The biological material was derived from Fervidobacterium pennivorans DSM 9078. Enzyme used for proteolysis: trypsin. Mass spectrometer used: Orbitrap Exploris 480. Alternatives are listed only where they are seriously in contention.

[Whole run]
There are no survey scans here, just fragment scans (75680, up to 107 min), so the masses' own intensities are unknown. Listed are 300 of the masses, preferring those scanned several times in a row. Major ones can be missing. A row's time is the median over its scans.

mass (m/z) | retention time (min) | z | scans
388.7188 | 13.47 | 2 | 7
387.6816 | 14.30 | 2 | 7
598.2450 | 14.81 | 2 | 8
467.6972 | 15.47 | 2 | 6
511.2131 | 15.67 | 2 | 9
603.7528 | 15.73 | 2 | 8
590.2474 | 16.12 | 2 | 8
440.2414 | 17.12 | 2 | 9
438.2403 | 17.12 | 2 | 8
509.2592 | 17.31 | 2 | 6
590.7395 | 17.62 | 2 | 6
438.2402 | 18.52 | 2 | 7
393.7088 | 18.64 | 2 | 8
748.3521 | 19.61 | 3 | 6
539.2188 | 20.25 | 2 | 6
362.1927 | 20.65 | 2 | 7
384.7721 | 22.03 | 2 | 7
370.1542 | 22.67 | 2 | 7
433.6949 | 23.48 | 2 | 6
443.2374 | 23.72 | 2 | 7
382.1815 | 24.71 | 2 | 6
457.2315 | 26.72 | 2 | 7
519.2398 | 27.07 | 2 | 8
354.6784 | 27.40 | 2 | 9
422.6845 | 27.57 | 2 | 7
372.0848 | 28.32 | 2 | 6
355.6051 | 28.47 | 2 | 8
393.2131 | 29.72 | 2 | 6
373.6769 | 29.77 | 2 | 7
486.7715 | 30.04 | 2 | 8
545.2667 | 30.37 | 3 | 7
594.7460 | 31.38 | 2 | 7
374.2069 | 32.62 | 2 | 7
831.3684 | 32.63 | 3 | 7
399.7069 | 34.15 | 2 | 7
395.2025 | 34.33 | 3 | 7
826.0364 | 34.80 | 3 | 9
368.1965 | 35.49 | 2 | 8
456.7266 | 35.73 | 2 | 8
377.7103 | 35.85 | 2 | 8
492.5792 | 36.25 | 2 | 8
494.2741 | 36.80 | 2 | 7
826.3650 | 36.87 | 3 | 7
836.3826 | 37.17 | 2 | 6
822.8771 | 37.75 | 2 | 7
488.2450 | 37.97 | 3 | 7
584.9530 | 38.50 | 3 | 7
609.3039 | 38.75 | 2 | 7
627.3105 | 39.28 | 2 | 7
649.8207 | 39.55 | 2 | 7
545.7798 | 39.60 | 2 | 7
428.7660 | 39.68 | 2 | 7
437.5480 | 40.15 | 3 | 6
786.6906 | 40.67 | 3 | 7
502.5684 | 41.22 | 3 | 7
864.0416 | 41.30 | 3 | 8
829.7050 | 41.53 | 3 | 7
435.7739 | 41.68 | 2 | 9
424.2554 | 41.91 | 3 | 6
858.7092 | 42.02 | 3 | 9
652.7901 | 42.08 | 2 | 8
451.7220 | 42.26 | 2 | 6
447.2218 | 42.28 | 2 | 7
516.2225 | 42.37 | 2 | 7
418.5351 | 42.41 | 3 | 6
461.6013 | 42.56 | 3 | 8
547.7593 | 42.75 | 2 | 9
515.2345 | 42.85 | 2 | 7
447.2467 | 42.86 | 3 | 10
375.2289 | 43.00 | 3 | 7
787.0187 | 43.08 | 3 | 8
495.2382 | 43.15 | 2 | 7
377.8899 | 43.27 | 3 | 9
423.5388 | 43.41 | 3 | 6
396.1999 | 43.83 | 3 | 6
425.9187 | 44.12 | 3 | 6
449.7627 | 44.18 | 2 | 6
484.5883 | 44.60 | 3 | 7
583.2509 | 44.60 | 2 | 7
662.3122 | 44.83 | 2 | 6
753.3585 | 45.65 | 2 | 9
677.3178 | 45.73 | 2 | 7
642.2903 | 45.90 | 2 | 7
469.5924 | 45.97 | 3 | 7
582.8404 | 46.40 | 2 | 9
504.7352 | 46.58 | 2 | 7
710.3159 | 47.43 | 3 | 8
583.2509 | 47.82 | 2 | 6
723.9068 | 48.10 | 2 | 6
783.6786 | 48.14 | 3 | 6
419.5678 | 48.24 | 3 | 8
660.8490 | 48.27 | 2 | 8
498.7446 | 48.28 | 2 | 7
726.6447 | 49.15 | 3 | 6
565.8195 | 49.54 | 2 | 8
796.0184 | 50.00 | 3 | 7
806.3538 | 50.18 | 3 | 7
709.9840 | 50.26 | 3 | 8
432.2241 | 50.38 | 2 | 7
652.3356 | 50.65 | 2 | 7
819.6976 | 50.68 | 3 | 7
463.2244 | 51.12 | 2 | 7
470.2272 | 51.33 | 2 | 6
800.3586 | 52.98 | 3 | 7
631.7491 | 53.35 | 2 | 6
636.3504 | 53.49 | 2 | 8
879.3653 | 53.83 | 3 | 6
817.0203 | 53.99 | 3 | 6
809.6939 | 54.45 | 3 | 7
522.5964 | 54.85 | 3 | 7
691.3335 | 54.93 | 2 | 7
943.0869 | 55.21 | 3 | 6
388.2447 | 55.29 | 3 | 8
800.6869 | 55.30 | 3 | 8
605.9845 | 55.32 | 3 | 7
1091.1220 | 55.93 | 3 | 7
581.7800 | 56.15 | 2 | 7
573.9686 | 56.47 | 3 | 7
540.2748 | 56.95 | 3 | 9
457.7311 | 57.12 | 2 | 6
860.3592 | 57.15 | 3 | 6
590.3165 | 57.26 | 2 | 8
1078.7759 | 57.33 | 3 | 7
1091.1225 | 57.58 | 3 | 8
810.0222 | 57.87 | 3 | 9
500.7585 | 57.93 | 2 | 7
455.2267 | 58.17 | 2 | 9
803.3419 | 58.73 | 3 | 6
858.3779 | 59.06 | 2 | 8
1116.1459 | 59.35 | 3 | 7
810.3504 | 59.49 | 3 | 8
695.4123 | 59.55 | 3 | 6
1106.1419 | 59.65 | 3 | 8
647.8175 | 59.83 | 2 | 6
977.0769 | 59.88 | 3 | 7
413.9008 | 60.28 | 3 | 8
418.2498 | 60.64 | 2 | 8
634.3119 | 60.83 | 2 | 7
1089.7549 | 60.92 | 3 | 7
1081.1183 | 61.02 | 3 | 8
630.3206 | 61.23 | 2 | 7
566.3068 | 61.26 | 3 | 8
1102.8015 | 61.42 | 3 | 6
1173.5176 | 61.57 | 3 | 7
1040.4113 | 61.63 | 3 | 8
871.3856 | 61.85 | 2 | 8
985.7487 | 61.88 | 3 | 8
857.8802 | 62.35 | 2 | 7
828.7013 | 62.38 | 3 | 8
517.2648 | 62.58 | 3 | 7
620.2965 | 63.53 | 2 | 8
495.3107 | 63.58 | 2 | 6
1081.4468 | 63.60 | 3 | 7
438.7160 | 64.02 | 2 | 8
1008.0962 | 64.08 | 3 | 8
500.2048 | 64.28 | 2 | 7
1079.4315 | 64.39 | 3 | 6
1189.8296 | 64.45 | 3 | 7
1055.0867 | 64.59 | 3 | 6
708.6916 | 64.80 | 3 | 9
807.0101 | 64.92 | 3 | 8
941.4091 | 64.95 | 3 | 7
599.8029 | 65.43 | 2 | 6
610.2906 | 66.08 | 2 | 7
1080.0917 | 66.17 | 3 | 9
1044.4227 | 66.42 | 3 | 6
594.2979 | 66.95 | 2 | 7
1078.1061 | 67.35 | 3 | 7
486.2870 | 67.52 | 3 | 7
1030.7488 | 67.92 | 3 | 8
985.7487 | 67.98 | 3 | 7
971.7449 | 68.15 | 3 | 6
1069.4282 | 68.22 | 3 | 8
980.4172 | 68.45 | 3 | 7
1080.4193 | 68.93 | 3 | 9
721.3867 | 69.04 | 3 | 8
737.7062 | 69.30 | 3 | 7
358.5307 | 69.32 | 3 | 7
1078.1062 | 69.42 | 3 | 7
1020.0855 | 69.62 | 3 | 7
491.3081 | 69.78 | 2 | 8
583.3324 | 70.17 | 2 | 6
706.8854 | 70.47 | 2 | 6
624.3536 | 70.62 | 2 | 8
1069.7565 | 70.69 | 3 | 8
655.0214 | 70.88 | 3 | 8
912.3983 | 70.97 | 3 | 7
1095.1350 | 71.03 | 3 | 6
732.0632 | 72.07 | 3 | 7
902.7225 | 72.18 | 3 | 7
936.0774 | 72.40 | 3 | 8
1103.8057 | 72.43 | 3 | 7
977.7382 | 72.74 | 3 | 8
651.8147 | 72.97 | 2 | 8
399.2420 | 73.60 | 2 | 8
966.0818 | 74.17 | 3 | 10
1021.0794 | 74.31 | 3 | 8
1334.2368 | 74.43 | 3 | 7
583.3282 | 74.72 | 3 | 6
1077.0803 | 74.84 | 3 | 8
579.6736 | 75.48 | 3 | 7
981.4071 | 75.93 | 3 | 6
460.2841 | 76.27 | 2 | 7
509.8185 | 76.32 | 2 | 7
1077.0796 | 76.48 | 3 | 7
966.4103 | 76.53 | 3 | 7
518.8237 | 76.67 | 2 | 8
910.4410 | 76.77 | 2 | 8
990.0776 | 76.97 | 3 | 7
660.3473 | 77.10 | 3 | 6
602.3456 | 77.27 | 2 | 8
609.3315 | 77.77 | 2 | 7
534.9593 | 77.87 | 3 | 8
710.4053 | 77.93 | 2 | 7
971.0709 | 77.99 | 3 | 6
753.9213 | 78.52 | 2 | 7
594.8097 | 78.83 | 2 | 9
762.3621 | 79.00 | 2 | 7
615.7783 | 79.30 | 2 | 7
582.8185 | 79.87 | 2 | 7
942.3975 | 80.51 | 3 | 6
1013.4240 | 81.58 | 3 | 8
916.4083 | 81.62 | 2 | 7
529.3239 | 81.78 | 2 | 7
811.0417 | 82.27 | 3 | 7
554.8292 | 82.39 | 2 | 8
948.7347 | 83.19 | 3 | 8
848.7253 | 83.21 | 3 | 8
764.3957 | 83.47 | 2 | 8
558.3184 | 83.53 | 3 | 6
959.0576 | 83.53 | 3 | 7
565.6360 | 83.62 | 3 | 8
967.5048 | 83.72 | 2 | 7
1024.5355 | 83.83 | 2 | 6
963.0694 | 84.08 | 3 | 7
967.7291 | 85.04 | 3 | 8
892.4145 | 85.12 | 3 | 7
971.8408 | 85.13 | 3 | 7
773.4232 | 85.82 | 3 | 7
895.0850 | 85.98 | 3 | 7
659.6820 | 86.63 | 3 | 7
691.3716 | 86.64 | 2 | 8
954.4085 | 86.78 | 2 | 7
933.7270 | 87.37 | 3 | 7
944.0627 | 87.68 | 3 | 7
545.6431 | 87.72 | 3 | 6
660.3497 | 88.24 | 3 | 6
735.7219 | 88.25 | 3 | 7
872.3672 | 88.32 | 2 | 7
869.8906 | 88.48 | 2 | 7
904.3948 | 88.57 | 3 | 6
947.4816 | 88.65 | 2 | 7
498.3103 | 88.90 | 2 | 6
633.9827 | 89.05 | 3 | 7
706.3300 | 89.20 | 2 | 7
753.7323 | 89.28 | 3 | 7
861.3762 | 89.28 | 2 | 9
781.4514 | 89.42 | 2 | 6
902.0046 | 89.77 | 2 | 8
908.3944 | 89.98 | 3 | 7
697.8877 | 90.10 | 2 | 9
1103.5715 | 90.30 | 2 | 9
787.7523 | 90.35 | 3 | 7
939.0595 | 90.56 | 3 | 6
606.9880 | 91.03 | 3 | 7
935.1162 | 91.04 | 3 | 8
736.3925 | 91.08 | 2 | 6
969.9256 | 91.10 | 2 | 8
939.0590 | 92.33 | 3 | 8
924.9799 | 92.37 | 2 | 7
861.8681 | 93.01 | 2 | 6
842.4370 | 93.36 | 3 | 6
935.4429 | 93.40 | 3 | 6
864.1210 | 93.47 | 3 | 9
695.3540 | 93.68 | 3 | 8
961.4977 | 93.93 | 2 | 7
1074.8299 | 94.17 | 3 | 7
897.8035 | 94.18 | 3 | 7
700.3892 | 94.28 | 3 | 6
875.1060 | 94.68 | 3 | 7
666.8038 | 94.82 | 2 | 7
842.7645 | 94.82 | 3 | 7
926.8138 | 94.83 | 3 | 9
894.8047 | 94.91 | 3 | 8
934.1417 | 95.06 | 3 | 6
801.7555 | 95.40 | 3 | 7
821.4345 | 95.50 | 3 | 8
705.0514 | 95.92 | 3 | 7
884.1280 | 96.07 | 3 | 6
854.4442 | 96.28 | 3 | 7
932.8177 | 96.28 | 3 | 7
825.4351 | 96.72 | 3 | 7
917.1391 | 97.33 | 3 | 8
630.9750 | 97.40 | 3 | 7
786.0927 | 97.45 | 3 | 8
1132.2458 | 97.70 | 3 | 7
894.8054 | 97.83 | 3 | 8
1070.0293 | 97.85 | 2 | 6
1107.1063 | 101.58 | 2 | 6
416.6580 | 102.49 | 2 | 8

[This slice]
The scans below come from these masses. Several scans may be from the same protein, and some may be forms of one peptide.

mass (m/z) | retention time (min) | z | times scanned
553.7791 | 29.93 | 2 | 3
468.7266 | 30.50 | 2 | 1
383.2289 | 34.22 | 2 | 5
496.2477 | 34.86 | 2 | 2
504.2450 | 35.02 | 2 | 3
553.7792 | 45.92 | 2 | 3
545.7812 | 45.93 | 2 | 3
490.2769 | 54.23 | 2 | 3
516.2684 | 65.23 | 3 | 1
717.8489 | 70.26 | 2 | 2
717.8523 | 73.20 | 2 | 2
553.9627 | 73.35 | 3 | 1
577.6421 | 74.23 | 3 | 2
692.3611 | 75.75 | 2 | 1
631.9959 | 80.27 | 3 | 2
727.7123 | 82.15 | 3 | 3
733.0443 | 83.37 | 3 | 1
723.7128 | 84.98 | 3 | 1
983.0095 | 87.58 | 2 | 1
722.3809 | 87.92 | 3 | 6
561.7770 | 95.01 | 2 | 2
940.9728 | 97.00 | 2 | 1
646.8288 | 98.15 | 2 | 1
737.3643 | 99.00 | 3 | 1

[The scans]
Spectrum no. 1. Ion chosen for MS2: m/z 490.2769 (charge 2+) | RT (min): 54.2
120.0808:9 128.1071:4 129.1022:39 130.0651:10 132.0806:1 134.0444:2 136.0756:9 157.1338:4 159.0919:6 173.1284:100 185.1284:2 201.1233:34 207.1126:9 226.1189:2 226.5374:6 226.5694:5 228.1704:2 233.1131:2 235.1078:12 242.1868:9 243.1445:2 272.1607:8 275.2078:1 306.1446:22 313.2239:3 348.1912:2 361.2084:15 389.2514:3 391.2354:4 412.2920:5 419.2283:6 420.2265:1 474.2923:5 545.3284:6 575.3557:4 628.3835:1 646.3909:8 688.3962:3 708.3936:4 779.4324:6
Peptide: SIAYAIKVD
Confidence: 99%
Matched peaks:
y1: 134.0444
y2: 233.1131
y3: 361.2084
y4: 474.2923
y5: 545.3284
y6: 708.3936
y7: 779.4324
b2: 201.1233
b3: 272.1607
a2: 173.1284
internal-IA-CO: 157.1338
internal-IA: 185.1284
internal-AY-CO: 207.1126
internal-KV: 228.1704
internal-AY: 235.1078
internal-IK: 242.1868
internal-AYA: 306.1446
internal-AIK: 313.2239
internal-IAY: 348.1912
internal-AIKV: 412.2920
internal-IAYA: 419.2283
Y immonium: 136.0756

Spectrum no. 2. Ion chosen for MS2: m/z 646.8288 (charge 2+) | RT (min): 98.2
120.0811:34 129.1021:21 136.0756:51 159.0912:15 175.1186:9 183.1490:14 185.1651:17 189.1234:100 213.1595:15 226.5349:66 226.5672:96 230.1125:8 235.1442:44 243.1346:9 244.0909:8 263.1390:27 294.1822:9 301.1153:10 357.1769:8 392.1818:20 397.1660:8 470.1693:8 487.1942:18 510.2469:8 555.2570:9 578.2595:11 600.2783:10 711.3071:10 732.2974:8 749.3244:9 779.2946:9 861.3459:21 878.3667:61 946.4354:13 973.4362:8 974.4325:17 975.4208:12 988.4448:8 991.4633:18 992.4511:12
Peptide: VYEWGNELLVA
Confidence: 99%
Matched peaks:
y2: 189.1234
b2: 263.1390
b3: 392.1818
b4: 578.2595
b6: 749.3244
b7: 878.3667
b6-NH3: 732.2974
b7-NH3: 861.3459
b8-H2O: 973.4362
b8-NH3: 974.4325
a2: 235.1442
internal-LV-CO: 185.1651
internal-LV: 213.1595
internal-EL: 243.1346
internal-NE: 244.0909
internal-GNE: 301.1153
internal-NEL: 357.1769
internal-EWGN: 487.1942
Y immonium: 136.0756
W immonium: 159.0912

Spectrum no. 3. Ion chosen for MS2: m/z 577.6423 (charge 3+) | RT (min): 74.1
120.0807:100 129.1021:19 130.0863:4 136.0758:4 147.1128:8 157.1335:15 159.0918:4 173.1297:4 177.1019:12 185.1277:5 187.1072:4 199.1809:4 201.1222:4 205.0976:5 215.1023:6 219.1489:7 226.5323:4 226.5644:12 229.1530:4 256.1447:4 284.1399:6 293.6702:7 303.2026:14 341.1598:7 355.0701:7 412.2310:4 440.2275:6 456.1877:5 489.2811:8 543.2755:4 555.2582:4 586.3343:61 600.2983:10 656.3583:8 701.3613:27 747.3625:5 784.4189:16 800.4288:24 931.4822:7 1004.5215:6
Peptide: AIKVDEAGFVDPWGVK
Confidence: 99%
Matched peaks:
y1: 147.1128
y3: 303.2026
y4: 489.2811
y5: 586.3343
y5 2+: 293.6702
y6: 701.3613
y7: 800.4288
y9: 1004.5215
b2: 185.1277
b6: 656.3583
b8: 784.4189
b9: 931.4822
y1-H2O: 129.1021
y1-NH3: 130.0863
y2-NH3: 229.1530
a2: 157.1335
internal-GF-CO: 177.1019
internal-VD-CO: 187.1072
internal-GF: 205.0976
internal-VD: 215.1023
internal-PW-CO: 256.1447
internal-PW: 284.1399
internal-PWG: 341.1598
internal-PWGV: 440.2275
internal-DPWG: 456.1877
F immonium: 120.0807
W immonium: 159.0918

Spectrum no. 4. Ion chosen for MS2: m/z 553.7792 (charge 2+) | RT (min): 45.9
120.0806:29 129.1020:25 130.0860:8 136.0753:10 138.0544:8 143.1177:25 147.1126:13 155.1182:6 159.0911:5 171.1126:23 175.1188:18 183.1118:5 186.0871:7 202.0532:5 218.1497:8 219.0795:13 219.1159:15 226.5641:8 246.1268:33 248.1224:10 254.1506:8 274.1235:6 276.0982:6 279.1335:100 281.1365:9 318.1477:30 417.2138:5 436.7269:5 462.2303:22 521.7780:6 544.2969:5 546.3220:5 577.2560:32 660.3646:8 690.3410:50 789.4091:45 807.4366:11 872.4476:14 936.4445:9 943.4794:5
Peptide: VAM[+15.9949]VIDATDR
Confidence: 99%
Matched peaks:
y1: 175.1188
y4: 462.2303
y5: 577.2560
y6: 690.3410
y7: 789.4091
y8: 936.4445
b2: 171.1126
b3: 318.1477
b4: 417.2138
y8-CH4SO: 872.4476
y9-CH4SO: 943.4794
b3-CH4SO: 254.1506
a2: 143.1177
precursor-CH4SO 2+: 521.7780

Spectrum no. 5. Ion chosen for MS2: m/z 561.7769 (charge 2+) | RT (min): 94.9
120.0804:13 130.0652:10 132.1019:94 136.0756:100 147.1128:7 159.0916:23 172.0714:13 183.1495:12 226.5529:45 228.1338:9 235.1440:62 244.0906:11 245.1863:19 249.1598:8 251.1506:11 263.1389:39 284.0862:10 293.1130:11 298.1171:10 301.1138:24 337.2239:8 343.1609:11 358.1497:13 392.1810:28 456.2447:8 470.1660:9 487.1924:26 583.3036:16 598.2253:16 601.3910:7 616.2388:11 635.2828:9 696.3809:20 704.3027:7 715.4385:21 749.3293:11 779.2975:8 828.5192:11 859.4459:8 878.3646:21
Compared with scan 2, this peptide measures about 170.10 Da lighter. Shared peaks include that scan's b2, b3, b6 and b7.
Peptide: VYEWGNELL
Confidence: 99%
Matched peaks:
y1: 132.1019
y2: 245.1863
b2: 263.1389
b3: 392.1810
b5: 635.2828
b6: 749.3293
b7: 878.3646
a2: 235.1440
internal-GN: 172.0714
internal-NE: 244.0906
internal-YE: 293.1130
internal-GNE: 301.1138
internal-WGN: 358.1497
internal-EWGN: 487.1924
Y immonium: 136.0756
W immonium: 159.0916

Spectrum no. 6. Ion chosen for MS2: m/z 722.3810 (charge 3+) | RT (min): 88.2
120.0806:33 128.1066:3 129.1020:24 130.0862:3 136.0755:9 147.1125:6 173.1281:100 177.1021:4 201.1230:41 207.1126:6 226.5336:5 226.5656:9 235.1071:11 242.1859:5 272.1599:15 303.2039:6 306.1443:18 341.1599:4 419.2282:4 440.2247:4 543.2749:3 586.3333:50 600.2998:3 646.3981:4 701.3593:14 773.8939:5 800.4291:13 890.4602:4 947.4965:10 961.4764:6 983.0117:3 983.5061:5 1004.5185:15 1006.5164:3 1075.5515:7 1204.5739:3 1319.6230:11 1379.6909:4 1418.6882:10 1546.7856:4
Compared with scan 3, this peptide measures about 434.22 Da heavier. The peaks in common include scan 3's y1, y3, y5, y6, y7 and y9.
Peptide: SIAYAIKVDEAGFVDPWGVK
Confidence: 99%
Matched peaks:
y1: 147.1125
y3: 303.2039
y5: 586.3333
y6: 701.3593
y7: 800.4291
y8: 947.4965
y9: 1004.5185
y10: 1075.5515
y12: 1319.6230
y13: 1418.6882
y14: 1546.7856
y14 2+: 773.8939
y18 2+: 983.0117
b2: 201.1230
b3: 272.1599
y1-H2O: 129.1020
y1-NH3: 130.0862
a2: 173.1281
internal-AY-CO: 207.1126
internal-AY: 235.1071
internal-IK: 242.1859
internal-AYA: 306.1443
internal-PWG: 341.1599
internal-IAYA: 419.2282
internal-PWGV: 440.2247
F immonium: 120.0806
Y immonium: 136.0755
y18 2+ isotope: 983.5061

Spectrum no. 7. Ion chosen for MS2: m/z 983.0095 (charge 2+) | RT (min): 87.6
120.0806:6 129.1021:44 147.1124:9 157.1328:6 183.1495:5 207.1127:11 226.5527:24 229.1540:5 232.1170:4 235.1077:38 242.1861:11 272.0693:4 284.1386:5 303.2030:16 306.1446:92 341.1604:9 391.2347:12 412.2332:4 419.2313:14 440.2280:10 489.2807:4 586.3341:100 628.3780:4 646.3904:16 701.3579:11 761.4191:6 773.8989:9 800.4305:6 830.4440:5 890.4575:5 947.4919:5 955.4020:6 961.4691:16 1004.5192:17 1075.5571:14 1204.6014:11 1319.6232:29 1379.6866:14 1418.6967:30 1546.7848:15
Against scan 6, this peptide measures about 200.12 Da lighter. Recurring here: that scan's y7, y8, y9, y10, y12, y13, y14 and y14 2+.
Peptide: AYAIKVDEAGFVDPWGVK
Confidence: 99%
Matched peaks:
y1: 147.1124
y3: 303.2030
y4: 489.2807
y5: 586.3341
y6: 701.3579
y7: 800.4305
y8: 947.4919
y9: 1004.5192
y10: 1075.5571
y11: 1204.6014
y12: 1319.6232
y13: 1418.6967
y14: 1546.7848
y14 2+: 773.8989
y15 2+: 830.4440
b2: 235.1077
b3: 306.1446
b4: 419.2313
b6: 646.3904
b7: 761.4191
b8: 890.4575
b13: 1379.6866
y1-H2O: 129.1021
y2-NH3: 229.1540
b6-H2O: 628.3780
a2: 207.1127
a4: 391.2347
internal-IK: 242.1861
internal-PW: 284.1386
internal-PWG: 341.1604
internal-PWGV: 440.2280
F immonium: 120.0806

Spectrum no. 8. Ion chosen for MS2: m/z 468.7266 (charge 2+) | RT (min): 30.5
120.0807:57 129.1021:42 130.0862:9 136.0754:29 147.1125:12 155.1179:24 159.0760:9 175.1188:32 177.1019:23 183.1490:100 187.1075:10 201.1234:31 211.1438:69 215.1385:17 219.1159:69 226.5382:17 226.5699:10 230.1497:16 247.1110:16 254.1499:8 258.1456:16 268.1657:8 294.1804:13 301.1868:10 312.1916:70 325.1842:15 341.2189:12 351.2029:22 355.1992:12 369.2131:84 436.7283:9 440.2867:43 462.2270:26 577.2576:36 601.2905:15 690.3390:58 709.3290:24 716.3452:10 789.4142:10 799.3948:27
Relative to scan 4, the neutral mass is about 170.11 Da lighter. The peaks in common include that scan's y1, y4, y5, y6 and y7. Shifted by that mass: scan 4's b4 to 247.1110 (b2 here).
Peptide: M[+15.9949]VIDATDR
Confidence: 99%
Matched peaks:
y1: 175.1188
y4: 462.2270
y5: 577.2576
y6: 690.3390
y7: 789.4142
b2: 247.1110
a2: 219.1159
precursor-CH4SO 2+: 436.7283

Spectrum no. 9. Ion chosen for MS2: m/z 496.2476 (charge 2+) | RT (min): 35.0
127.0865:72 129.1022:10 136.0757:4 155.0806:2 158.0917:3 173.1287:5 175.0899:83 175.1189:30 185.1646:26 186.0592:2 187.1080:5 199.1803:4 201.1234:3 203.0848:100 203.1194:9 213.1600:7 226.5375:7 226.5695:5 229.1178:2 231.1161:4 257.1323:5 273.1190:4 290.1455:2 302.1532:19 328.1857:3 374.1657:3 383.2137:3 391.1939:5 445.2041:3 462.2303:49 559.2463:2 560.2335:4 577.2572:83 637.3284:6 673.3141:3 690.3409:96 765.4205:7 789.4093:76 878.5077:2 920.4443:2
Against scan 8, this peptide measures about 55.04 Da heavier. Shared peaks include scan 8's y1, y4, y5, y6 and y7. Moved by the same mass: scan 8's b2 to 302.1532 (b3 here).
Peptide: AMVIDATDR
Confidence: 99%
Matched peaks:
y1: 175.1189
y2: 290.1455
y3: 391.1939
y4: 462.2303
y5: 577.2572
y6: 690.3409
y7: 789.4093
y8: 920.4443
b2: 203.0848
b3: 302.1532
y1-NH3: 158.0917
y2-NH3: 273.1190
y3-NH3: 374.1657
y4-NH3: 445.2041
y5-H2O: 559.2463
y5-NH3: 560.2335
y6-NH3: 673.3141
a2: 175.0899
internal-VI-CO: 185.1646
internal-ID-CO: 201.1234
internal-MV-CO: 203.1194
internal-VI: 213.1600
internal-ID: 229.1178
internal-MV: 231.1161
internal-VID: 328.1857

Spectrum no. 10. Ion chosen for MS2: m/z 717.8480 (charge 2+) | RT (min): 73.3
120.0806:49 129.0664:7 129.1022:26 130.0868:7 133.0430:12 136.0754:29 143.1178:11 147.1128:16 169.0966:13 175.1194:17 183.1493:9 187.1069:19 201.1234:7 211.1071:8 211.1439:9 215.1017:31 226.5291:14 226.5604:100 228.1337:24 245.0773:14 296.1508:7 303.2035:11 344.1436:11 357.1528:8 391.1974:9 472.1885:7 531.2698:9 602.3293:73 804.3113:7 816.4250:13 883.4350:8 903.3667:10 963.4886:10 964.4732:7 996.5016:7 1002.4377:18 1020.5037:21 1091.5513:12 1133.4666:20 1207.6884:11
Peptide: VDEAGFVDPW[+15.9949]GVK
Confidence: 70%
Matched peaks:
y1: 147.1128
y3: 303.2035
y5: 602.3293
y7: 816.4250
y8: 963.4886
y9: 1020.5037
y10: 1091.5513
b2: 215.1017
b3: 344.1436
y1-H2O: 129.1022
y1-NH3: 130.0868
a2: 187.1069
internal-PW[+15.9949]G: 357.1528
F immonium: 120.0806

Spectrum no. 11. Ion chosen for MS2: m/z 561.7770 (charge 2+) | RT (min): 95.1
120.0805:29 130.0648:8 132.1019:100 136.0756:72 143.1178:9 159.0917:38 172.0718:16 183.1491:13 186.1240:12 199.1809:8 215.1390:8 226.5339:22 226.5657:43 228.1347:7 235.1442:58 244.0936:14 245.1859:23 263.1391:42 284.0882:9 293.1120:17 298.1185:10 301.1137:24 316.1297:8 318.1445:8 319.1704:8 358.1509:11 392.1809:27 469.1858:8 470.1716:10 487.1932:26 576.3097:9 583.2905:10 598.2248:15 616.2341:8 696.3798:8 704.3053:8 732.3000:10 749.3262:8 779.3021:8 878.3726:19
The same precursor as scan 5 and at about the same time. Recurring here: scan 5's b2, b3, b6, b7, y1 and y2.
Peptide: VYEWGNELL
Confidence: 99%
Matched peaks:
y1: 132.1019
y2: 245.1859
b2: 263.1391
b3: 392.1809
b6: 749.3262
b7: 878.3726
b6-NH3: 732.3000
a2: 235.1442
internal-GN: 172.0718
internal-NE: 244.0936
internal-YE: 293.1120
internal-EW-H2O: 298.1185
internal-GNE: 301.1137
internal-EW: 316.1297
internal-WGN: 358.1509
internal-EWGN: 487.1932
Y immonium: 136.0756
W immonium: 159.0917

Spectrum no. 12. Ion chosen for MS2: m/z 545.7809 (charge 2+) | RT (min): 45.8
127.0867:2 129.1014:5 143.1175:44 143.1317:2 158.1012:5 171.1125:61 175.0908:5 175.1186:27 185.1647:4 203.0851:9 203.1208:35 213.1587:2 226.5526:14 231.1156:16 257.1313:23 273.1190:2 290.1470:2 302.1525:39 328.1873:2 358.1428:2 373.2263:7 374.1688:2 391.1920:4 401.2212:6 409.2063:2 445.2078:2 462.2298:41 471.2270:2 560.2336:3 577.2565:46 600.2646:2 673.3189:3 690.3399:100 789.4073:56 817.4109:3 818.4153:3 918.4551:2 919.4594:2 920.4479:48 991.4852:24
Against scan 4, the neutral mass is about 16.00 Da lighter. Shared peaks include scan 4's b2, y1, y4, y5, y6 and y7. Moved by the same mass: that scan's b3 to 302.1525, b4 to 401.2212, y8 to 920.4479.
Peptide: VAMVIDATDR
Confidence: 99%
Matched peaks:
y1: 175.1186
y2: 290.1470
y3: 391.1920
y4: 462.2298
y5: 577.2565
y6: 690.3399
y7: 789.4073
y8: 920.4479
y9: 991.4852
b2: 171.1125
b3: 302.1525
b4: 401.2212
y2-NH3: 273.1190
y3-NH3: 374.1688
y4-NH3: 445.2078
y5-NH3: 560.2336
y6-NH3: 673.3189
a2: 143.1175
a4: 373.2263
internal-AM-CO: 175.0908
internal-VI-CO: 185.1647
internal-AM: 203.0851
internal-MV-CO: 203.1208
internal-VI: 213.1587
internal-MV: 231.1156
internal-VID: 328.1873

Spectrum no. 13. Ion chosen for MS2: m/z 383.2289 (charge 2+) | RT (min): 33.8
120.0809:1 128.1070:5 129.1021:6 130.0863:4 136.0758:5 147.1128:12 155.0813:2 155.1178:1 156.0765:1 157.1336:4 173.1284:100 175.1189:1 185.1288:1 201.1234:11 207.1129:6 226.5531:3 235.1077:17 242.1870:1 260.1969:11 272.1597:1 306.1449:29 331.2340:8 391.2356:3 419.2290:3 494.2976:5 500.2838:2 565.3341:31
Against scan 1, the neutral mass is about 214.10 Da lighter. Recurring here: scan 1's b2 and b3. Shifted by that mass: scan 1's y3 to 147.1128 (y1 here), y4 to 260.1969 (y2 here), y5 to 331.2340 (y3 here), y6 to 494.2976 (y4 here), y7 to 565.3341 (y5 here).
Peptide: SIAYAIK
Confidence: 99%
Matched peaks:
y1: 147.1128
y2: 260.1969
y3: 331.2340
y4: 494.2976
y5: 565.3341
b2: 201.1234
b3: 272.1597
y1-H2O: 129.1021
y1-NH3: 130.0863
y2-H2O: 242.1870
a2: 173.1284
internal-IA-CO: 157.1336
internal-IA: 185.1288
internal-AY-CO: 207.1129
internal-AY: 235.1077
internal-AYA: 306.1449
internal-IAYA: 419.2290
Y immonium: 136.0758

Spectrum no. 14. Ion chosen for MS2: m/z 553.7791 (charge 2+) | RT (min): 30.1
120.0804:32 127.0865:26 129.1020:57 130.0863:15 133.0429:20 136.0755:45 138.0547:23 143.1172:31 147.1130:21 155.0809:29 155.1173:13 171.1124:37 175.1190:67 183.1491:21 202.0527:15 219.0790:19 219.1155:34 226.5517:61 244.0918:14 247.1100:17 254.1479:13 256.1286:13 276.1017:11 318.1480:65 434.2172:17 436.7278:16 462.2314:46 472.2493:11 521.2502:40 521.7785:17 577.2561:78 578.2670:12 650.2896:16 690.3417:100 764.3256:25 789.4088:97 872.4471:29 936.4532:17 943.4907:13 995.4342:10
Same precursor as scan 4, but 16 min earlier. Shared peaks include that scan's b2, b3, y1, y4, y5, y6, y7 and y8.
Peptide: VAM[+15.9949]VIDATDR
Confidence: 99%
Matched peaks:
y1: 175.1190
y4: 462.2314
y5: 577.2561
y6: 690.3417
y7: 789.4088
y8: 936.4532
b2: 171.1124
b3: 318.1480
y8-CH4SO: 872.4471
y9-CH4SO: 943.4907
b3-CH4SO: 254.1479
a2: 143.1172
precursor-CH4SO 2+: 521.7785
internal-AM[+15.9949]: 219.0790
internal-M[+15.9949]V-CO: 219.1155
internal-M[+15.9949]V: 247.1100

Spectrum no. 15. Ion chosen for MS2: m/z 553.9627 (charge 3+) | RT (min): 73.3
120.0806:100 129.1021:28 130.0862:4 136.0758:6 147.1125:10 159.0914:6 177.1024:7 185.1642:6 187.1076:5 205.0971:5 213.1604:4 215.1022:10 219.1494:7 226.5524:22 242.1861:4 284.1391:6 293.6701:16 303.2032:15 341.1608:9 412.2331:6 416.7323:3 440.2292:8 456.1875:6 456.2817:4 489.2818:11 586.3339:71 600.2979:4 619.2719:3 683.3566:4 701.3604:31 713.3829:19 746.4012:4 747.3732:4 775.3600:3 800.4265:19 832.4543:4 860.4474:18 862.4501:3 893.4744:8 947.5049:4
Against scan 3, the neutral mass is about 71.04 Da lighter. The peaks in common include that scan's y1, y3, y4, y5, y5 2+, y6 and y7. Shifted by that mass: that scan's b8 to 713.3829 (b7 here), b9 to 860.4474 (b8 here).
Peptide: IKVDEAGFVDPWGVK
Confidence: 99%
Matched peaks:
y1: 147.1125
y3: 303.2032
y4: 489.2818
y5: 586.3339
y5 2+: 293.6701
y6: 701.3604
y7: 800.4265
y8: 947.5049
b2: 242.1861
b4: 456.2817
b7: 713.3829
b8: 860.4474
y1-H2O: 129.1021
y1-NH3: 130.0862
y6-H2O: 683.3566
a8: 832.4543
internal-GF-CO: 177.1024
internal-VD-CO: 187.1076
internal-GF: 205.0971
internal-VD: 215.1022
internal-PW: 284.1391
internal-PWG: 341.1608
internal-PWGV: 440.2292
internal-DPWG: 456.1875
F immonium: 120.0806
W immonium: 159.0914

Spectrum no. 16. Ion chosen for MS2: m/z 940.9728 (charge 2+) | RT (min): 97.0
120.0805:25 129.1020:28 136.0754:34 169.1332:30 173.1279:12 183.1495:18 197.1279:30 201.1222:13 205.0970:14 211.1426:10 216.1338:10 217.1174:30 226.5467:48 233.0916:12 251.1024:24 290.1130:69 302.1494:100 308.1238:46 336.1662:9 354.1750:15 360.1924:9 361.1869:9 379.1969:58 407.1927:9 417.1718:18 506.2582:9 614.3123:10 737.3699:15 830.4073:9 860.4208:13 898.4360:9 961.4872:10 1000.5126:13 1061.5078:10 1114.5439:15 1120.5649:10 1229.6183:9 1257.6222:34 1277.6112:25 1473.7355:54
Compared with scan 6, this peptide measures about 284.19 Da lighter. Shared peaks include scan 6's b2. Moved by the same mass: that scan's y5 to 302.1494 (y2 here), y6 to 417.1718 (y3 here).
Peptide: SIAYAIKVDEAGFVDPW
Confidence: 70%
Matched peaks:
y1: 205.0970
y2: 302.1494
y3: 417.1718
b2: 201.1222
b5: 506.2582
b16-NH3 2+: 830.4073
a2: 173.1279
F immonium: 120.0805
Y immonium: 136.0754

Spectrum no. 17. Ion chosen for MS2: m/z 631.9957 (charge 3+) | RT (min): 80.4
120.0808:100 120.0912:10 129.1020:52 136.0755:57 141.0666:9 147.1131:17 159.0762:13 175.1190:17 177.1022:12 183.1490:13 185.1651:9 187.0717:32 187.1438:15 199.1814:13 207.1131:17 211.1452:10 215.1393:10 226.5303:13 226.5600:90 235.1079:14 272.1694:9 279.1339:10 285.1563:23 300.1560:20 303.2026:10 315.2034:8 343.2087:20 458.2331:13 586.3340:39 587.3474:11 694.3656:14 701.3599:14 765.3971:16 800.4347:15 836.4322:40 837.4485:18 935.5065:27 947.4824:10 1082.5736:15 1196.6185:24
Relative to scan 7, the neutral mass is about 71.04 Da lighter. Recurring here: that scan's y1, y3, y5, y6 and y7. Moved by the same mass: scan 7's b3 to 235.1079 (b2 here).
Peptide: YAIKVDEAGFVDPWGVK
Confidence: 90%
Matched peaks:
y1: 147.1131
y3: 303.2026
y5: 586.3340
y6: 701.3599
y7: 800.4347
b2: 235.1079
b9: 947.4824
y1-H2O: 129.1020
y5-NH3 2+: 285.1563
a2: 207.1131
F immonium: 120.0808
Y immonium: 136.0755

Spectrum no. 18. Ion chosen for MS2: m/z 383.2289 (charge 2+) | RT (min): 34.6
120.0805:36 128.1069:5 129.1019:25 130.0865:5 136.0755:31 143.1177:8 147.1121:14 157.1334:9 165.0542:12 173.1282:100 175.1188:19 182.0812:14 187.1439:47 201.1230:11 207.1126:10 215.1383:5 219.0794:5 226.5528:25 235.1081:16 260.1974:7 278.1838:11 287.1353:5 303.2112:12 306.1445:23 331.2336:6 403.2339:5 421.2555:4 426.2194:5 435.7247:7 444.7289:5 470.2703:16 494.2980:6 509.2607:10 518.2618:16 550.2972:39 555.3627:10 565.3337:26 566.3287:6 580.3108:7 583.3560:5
The same precursor as scan 13. Shared peaks include that scan's b2, y1, y2, y3, y4 and y5.
Peptide: SIAYAIK
Confidence: 95%
Matched peaks:
y1: 147.1121
y2: 260.1974
y3: 331.2336
y4: 494.2980
y5: 565.3337
b2: 201.1230
y1-H2O: 129.1019
y1-NH3: 130.0865
a2: 173.1282
internal-AYA: 306.1445
Y immonium: 136.0755

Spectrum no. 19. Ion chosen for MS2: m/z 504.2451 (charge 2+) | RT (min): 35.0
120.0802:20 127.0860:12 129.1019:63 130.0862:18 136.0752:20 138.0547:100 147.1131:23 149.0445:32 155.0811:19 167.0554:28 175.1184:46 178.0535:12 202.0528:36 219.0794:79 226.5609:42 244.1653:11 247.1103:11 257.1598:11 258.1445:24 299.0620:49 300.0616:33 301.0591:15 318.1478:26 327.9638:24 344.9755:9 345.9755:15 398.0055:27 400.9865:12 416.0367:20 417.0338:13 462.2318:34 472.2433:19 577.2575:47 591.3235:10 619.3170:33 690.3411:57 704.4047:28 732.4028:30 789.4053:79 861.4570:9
Relative to scan 9, the neutral mass is about 16.00 Da heavier. Recurring here: that scan's y1, y4, y5, y6 and y7. Shifted by that mass: that scan's b2 to 219.0794, b3 to 318.1478.
Peptide: AM[+15.9949]VIDATDR
Confidence: 99%
Matched peaks:
y1: 175.1184
y4: 462.2318
y5: 577.2575
y6: 690.3411
y7: 789.4053
b2: 219.0794
b3: 318.1478
b2-CH4SO: 155.0811
precursor-CH4SO 2+: 472.2433

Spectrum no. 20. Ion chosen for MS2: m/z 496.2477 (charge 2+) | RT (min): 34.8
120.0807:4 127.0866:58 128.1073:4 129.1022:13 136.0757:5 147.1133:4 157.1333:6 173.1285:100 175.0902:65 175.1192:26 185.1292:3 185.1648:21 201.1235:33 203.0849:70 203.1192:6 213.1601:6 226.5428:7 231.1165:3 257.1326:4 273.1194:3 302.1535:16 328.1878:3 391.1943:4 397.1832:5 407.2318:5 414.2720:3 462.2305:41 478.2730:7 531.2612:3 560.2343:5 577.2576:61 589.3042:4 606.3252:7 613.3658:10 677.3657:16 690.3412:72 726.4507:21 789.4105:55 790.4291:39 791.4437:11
The same precursor as scan 9 and at about the same time. The peaks in common include scan 9's b2, b3, y1, y3, y4, y5, y6 and y7.
Peptide: AMVIDATDR
Confidence: 99%
Matched peaks:
y1: 175.1192
y3: 391.1943
y4: 462.2305
y5: 577.2576
y6: 690.3412
y7: 789.4105
b2: 203.0849
b3: 302.1535
y2-NH3: 273.1194
y5-NH3: 560.2343
a2: 175.0902
internal-VI-CO: 185.1648
internal-MV-CO: 203.1192
internal-VI: 213.1601
internal-MV: 231.1165
internal-VID: 328.1878

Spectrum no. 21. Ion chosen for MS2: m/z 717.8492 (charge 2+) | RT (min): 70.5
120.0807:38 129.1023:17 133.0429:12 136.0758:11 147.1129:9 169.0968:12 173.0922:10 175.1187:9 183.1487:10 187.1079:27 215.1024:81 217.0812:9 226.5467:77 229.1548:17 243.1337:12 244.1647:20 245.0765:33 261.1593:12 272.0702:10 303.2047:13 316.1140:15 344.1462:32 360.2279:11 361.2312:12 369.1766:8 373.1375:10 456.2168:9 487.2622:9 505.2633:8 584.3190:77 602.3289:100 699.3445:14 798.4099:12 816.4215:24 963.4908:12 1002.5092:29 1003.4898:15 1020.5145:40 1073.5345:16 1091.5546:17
Peptide: VDEAGFVDPW[+15.9949]GVK
Confidence: 70%
Matched peaks:
y1: 147.1129
y3: 303.2047
y5: 602.3289
y7: 816.4215
y8: 963.4908
y9: 1020.5145
y10: 1091.5546
b2: 215.1024
b3: 344.1462
y1-H2O: 129.1023
y2-NH3: 229.1548
y6-H2O: 699.3445
y7-H2O: 798.4099
y9-H2O: 1002.5092
y9-NH3: 1003.4898
y10-H2O: 1073.5345
a2: 187.1079
internal-DE-CO: 217.0812
internal-DE: 245.0765
internal-DEA: 316.1140
internal-DEAG: 373.1375
F immonium: 120.0807

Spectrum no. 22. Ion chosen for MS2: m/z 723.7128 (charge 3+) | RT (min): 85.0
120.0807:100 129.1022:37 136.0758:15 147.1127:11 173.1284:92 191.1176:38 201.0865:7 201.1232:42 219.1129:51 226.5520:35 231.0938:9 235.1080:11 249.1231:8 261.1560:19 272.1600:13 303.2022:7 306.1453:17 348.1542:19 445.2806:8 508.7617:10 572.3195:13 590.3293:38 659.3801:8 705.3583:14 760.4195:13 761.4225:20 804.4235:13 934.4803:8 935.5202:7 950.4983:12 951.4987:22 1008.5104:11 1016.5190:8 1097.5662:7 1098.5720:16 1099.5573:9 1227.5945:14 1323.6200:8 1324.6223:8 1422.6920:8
Relative to scan 6, this peptide measures about 4.00 Da heavier. Shared peaks include that scan's b2, b3, y1 and y3. Moved by the same mass: that scan's y5 to 590.3293, y6 to 705.3583, y7 to 804.4235, y8 to 951.4987, y9 to 1008.5104.
Peptide: SIAYAIKVDEAGFVDPW[+3.9949]GVK
Confidence: 85%
Matched peaks:
y1: 147.1127
y3: 303.2022
y5: 590.3293
y6: 705.3583
y7: 804.4235
y8: 951.4987
y9: 1008.5104
y12: 1323.6200
y13: 1422.6920
b2: 201.1232
b3: 272.1600
y1-H2O: 129.1022
a2: 173.1284
internal-EA: 201.0865
internal-AY: 235.1080
internal-AYA: 306.1453
F immonium: 120.0807
Y immonium: 136.0758
y12 isotope: 1324.6223

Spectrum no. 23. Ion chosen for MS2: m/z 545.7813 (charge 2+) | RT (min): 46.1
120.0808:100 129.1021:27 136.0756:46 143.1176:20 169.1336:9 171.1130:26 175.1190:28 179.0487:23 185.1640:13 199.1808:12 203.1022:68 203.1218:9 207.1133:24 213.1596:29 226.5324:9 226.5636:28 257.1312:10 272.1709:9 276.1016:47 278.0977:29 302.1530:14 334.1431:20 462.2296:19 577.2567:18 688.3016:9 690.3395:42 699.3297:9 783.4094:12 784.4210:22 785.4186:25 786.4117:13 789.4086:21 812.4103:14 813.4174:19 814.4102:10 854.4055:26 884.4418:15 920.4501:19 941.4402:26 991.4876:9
The same precursor as scan 12 and at about the same time. Shared peaks include scan 12's b3, y1, y4, y5, y6, y7, y8 and y9.
Peptide: VAMVIDATDR
Confidence: 99%
Matched peaks:
y1: 175.1190
y4: 462.2296
y5: 577.2567
y6: 690.3395
y7: 789.4086
y8: 920.4501
y9: 991.4876
b2: 171.1130
b3: 302.1530
b8-H2O: 783.4094
a2: 143.1176

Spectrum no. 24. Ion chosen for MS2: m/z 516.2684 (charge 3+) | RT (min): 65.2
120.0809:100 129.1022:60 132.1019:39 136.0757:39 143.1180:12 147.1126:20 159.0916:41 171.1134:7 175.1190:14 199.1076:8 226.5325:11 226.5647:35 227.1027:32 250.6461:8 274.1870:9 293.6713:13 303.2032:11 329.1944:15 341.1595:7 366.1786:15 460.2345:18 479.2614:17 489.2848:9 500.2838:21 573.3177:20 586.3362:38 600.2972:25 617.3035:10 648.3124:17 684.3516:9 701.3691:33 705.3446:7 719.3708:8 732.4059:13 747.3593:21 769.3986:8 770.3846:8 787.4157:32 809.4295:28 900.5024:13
Compared with scan 15, the neutral mass is about 113.08 Da lighter. Shared peaks include that scan's y1, y3, y4, y5, y5 2+ and y6. Moved by the same mass: scan 15's b7 to 600.2972 (b6 here), b8 to 747.3593 (b7 here).
Peptide: KVDEAGFVDPWGVK
Confidence: 99%
Matched peaks:
y1: 147.1126
y3: 303.2032
y4: 489.2848
y5: 586.3362
y5 2+: 293.6713
y6: 701.3691
b6: 600.2972
b7: 747.3593
y1-H2O: 129.1022
a7: 719.3708
internal-PWG: 341.1595
F immonium: 120.0809
W immonium: 159.0916

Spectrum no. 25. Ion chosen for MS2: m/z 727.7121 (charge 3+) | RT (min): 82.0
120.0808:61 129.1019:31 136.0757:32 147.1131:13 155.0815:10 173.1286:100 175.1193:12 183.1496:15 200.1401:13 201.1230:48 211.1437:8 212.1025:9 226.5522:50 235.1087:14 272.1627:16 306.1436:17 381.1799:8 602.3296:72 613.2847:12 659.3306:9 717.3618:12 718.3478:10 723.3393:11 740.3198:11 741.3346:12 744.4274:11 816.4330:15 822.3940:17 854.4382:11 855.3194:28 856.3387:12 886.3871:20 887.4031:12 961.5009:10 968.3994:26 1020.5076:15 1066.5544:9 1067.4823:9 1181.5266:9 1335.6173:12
Peptide: SIAYAIKVDEAGFVDPW[+15.9949]GVK
Confidence: 40%
Matched peaks:
y1: 147.1131
y5: 602.3296
y6: 717.3618
y7: 816.4330
y9: 1020.5076
y12: 1335.6173
b2: 201.1230
b3: 272.1627
y1-H2O: 129.1019
a2: 173.1286
internal-AY: 235.1087
internal-AYA: 306.1436
F immonium: 120.0808
Y immonium: 136.0757

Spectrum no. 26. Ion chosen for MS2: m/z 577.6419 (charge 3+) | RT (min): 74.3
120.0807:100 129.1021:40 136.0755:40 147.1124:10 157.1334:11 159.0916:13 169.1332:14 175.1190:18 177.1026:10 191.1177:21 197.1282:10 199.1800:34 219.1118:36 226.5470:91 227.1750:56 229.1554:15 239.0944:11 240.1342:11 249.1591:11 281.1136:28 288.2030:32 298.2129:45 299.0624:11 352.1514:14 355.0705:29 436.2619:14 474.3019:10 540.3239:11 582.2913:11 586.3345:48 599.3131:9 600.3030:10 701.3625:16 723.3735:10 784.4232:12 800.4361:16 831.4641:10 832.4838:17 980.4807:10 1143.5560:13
The same precursor as scan 3 and at about the same time. The peaks in common include that scan's b8, y1, y5, y6 and y7.
Peptide: AIKVDEAGFVDPWGVK
Confidence: 90%
Matched peaks:
y1: 147.1124
y5: 586.3345
y6: 701.3625
y7: 800.4361
b8: 784.4232
y1-H2O: 129.1021
y2-NH3: 229.1554
a2: 157.1334
F immonium: 120.0807
W immonium: 159.0916

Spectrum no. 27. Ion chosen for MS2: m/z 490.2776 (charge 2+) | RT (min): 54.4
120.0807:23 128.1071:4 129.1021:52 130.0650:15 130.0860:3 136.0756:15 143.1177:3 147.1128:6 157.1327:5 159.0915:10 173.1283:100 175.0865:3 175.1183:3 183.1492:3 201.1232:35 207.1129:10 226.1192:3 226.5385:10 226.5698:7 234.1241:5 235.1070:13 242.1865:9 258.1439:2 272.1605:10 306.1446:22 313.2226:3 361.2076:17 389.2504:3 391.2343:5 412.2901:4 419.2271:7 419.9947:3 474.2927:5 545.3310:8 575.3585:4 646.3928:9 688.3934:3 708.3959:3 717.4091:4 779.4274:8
The same precursor as scan 1 and at about the same time. Recurring here: that scan's b2, b3, y3, y4, y5, y6 and y7.
Peptide: SIAYAIKVD
Confidence: 99%
Matched peaks:
y3: 361.2076
y4: 474.2927
y5: 545.3310
y6: 708.3959
y7: 779.4274
b2: 201.1232
b3: 272.1605
a2: 173.1283
internal-AY-CO: 207.1129
internal-AY: 235.1070
internal-IK: 242.1865
internal-AYA: 306.1446
internal-AIK: 313.2226
internal-AIKV: 412.2901
internal-IAYA: 419.2271
Y immonium: 136.0756

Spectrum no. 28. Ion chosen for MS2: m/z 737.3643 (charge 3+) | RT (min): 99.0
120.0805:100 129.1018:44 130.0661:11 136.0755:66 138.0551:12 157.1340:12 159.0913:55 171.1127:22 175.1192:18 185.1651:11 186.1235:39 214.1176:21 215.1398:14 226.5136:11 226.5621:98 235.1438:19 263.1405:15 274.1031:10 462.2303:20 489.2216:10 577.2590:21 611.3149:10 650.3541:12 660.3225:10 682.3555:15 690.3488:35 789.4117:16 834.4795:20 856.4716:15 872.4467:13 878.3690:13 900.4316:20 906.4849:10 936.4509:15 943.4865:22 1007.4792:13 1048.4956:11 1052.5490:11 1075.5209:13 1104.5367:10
Relative to scan 4, the neutral mass is about 1103.53 Da heavier. Recurring here: scan 4's y1, y4, y5, y6, y7 and y8.
Peptide: VYEWGNELLVAM[+15.9949]VIDATDR
Confidence: 99%
Matched peaks:
y1: 175.1192
y4: 462.2303
y5: 577.2590
y6: 690.3488
y7: 789.4117
y8: 936.4509
y9: 1007.4792
b2: 263.1405
b7: 878.3690
b9: 1104.5367
y8-CH4SO: 872.4467
y9-CH4SO: 943.4865
a2: 235.1438
Y immonium: 136.0755
W immonium: 159.0913

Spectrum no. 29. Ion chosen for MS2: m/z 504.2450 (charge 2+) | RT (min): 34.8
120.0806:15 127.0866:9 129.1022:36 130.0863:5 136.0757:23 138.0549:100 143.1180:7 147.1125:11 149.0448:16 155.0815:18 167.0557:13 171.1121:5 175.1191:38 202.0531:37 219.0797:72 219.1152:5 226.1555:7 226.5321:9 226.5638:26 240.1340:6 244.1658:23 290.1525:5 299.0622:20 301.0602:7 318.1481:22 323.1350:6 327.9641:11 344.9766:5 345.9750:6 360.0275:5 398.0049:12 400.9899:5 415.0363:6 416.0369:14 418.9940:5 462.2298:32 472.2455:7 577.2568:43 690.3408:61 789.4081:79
Same precursor as scan 19 and at about the same time. The peaks in common include scan 19's b2, b3, y1, y4, y5, y6 and y7.
Peptide: AM[+15.9949]VIDATDR
Confidence: 99%
Matched peaks:
y1: 175.1191
y4: 462.2298
y5: 577.2568
y6: 690.3408
y7: 789.4081
b2: 219.0797
b3: 318.1481
b2-CH4SO: 155.0815
a3: 290.1525
precursor-CH4SO 2+: 472.2455

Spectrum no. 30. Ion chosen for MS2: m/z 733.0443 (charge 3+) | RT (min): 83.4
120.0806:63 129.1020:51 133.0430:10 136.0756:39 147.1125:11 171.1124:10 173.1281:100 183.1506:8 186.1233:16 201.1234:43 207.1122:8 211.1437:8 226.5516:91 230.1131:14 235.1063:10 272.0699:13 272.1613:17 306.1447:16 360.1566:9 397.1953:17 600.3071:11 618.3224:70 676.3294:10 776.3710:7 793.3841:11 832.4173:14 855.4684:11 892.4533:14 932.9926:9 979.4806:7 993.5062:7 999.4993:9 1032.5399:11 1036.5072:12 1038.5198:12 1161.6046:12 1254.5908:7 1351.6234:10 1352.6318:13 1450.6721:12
Peptide: SIAYAIKVDEAGFVDPW[+31.9898]GVK
Confidence: 35%
Matched peaks:
y1: 147.1125
y5: 618.3224
y7: 832.4173
y8: 979.4806
y9: 1036.5072
y12: 1351.6234
y13: 1450.6721
b2: 201.1234
b3: 272.1613
b11: 1161.6046
y1-H2O: 129.1020
a2: 173.1281
internal-AY-CO: 207.1122
internal-AY: 235.1063
internal-AYA: 306.1447
F immonium: 120.0806
Y immonium: 136.0756
y12 isotope: 1352.6318

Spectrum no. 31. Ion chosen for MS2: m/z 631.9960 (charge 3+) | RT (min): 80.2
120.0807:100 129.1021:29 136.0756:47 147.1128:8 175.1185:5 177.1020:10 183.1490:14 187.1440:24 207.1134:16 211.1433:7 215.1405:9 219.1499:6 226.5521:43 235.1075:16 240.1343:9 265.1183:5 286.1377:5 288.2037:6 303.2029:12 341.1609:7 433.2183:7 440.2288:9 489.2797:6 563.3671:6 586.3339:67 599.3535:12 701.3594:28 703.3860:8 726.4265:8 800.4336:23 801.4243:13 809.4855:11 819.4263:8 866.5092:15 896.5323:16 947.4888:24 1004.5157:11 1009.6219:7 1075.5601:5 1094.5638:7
The same precursor as scan 17 and at about the same time. The peaks in common include scan 17's b2, b9, y1, y3, y5, y6 and y7.
Peptide: YAIKVDEAGFVDPWGVK
Confidence: 99%
Matched peaks:
y1: 147.1128
y3: 303.2029
y4: 489.2797
y5: 586.3339
y6: 701.3594
y7: 800.4336
y9: 1004.5157
y10: 1075.5601
b2: 235.1075
b7: 819.4263
b9: 947.4888
b10: 1094.5638
y1-H2O: 129.1021
b7-H2O: 801.4243
a2: 207.1134
internal-PWG: 341.1609
internal-PWGV: 440.2288
F immonium: 120.0807
Y immonium: 136.0756

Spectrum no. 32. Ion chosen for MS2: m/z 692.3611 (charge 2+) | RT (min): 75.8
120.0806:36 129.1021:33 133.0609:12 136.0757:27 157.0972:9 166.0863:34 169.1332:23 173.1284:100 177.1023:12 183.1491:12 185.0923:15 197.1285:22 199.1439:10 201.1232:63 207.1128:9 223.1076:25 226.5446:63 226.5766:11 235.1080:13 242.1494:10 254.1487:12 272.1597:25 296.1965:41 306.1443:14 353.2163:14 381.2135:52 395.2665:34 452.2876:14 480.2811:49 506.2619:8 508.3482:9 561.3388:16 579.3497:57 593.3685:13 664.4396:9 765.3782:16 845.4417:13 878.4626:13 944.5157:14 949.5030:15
Relative to scan 27, this peptide measures about 404.17 Da heavier. Shared peaks include that scan's b2 and b3. Shifted by that mass: scan 27's y3 to 765.3782 (y7 here), y4 to 878.4626 (y8 here), y5 to 949.5030 (y9 here).
Peptide: SIAYAIKVDEAGF
Confidence: 99%
Matched peaks:
y1: 166.0863
y2: 223.1076
y7: 765.3782
y8: 878.4626
y9: 949.5030
b2: 201.1232
b3: 272.1597
b5: 506.2619
b3-H2O: 254.1487
b9-NH3: 944.5157
a2: 173.1284
internal-AYA: 306.1443
F immonium: 120.0806
Y immonium: 136.0757

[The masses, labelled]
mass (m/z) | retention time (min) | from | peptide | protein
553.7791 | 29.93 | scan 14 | VAM[+15.9949]VIDATDR | Uncharacterized protein (H9UD27)
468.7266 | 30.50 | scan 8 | M[+15.9949]VIDATDR | Uncharacterized protein (H9UD27)
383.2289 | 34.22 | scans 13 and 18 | SIAYAIK | Uncharacterized protein (H9UD27)
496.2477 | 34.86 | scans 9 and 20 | AMVIDATDR | Uncharacterized protein (H9UD27)
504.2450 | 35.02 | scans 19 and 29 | AM[+15.9949]VIDATDR | Uncharacterized protein (H9UD27)
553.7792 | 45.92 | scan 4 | VAM[+15.9949]VIDATDR | Uncharacterized protein (H9UD27)
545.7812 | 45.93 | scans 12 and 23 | VAMVIDATDR | Uncharacterized protein (H9UD27)
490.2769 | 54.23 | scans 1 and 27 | SIAYAIKVD | Uncharacterized protein (H9UD27)
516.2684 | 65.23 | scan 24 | KVDEAGFVDPWGVK | Uncharacterized protein (H9UD27)
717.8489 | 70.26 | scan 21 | VDEAGFVDPW[+15.9949]GVK (uncertain) | Uncharacterized protein (H9UD27), if the peptide is right
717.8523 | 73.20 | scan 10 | VDEAGFVDPW[+15.9949]GVK (uncertain) | Uncharacterized protein (H9UD27), if the peptide is right
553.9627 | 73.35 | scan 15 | IKVDEAGFVDPWGVK | Uncharacterized protein (H9UD27)
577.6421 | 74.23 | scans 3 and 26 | AIKVDEAGFVDPWGVK | Uncharacterized protein (H9UD27)
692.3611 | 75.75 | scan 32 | SIAYAIKVDEAGF | Uncharacterized protein (H9UD27)
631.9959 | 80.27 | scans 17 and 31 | YAIKVDEAGFVDPWGVK | Uncharacterized protein (H9UD27)
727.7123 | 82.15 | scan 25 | SIAYAIKVDEAGFVDPW[+15.9949]GVK (only a guess) | Uncharacterized protein (H9UD27), if the peptide is right
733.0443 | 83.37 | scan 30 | SIAYAIKVDEAGFVDPW[+31.9898]GVK (only a guess) | Uncharacterized protein (H9UD27), if the peptide is right
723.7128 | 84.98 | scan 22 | SIAYAIKVDEAGFVDPW[+3.9949]GVK | Uncharacterized protein (H9UD27)
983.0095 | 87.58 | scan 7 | AYAIKVDEAGFVDPWGVK | Uncharacterized protein (H9UD27)
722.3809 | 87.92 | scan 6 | SIAYAIKVDEAGFVDPWGVK | Uncharacterized protein (H9UD27)
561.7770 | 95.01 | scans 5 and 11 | VYEWGNELL | Uncharacterized protein (H9UD27)
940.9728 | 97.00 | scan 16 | SIAYAIKVDEAGFVDPW (uncertain) | Uncharacterized protein (H9UD27), if the peptide is right
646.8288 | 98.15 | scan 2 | VYEWGNELLVA | Uncharacterized protein (H9UD27)
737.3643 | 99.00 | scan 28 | VYEWGNELLVAM[+15.9949]VIDATDR | Uncharacterized protein (H9UD27)

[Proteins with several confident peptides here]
- Scans 1, 2, 3, 4, 5, 6, 7, 8, 9, 11, 12, 13, 14, 15, 17, 18, 19, 20, 22, 23, 24, 26, 27, 28, 29, 31 and 32: 15 peptides of Uncharacterized protein (Ferpe_1343, H9UD27). These scans cover residues 754-792 of its 804 residues. Scans 10, 16, 21, 25 and 30 may belong here too.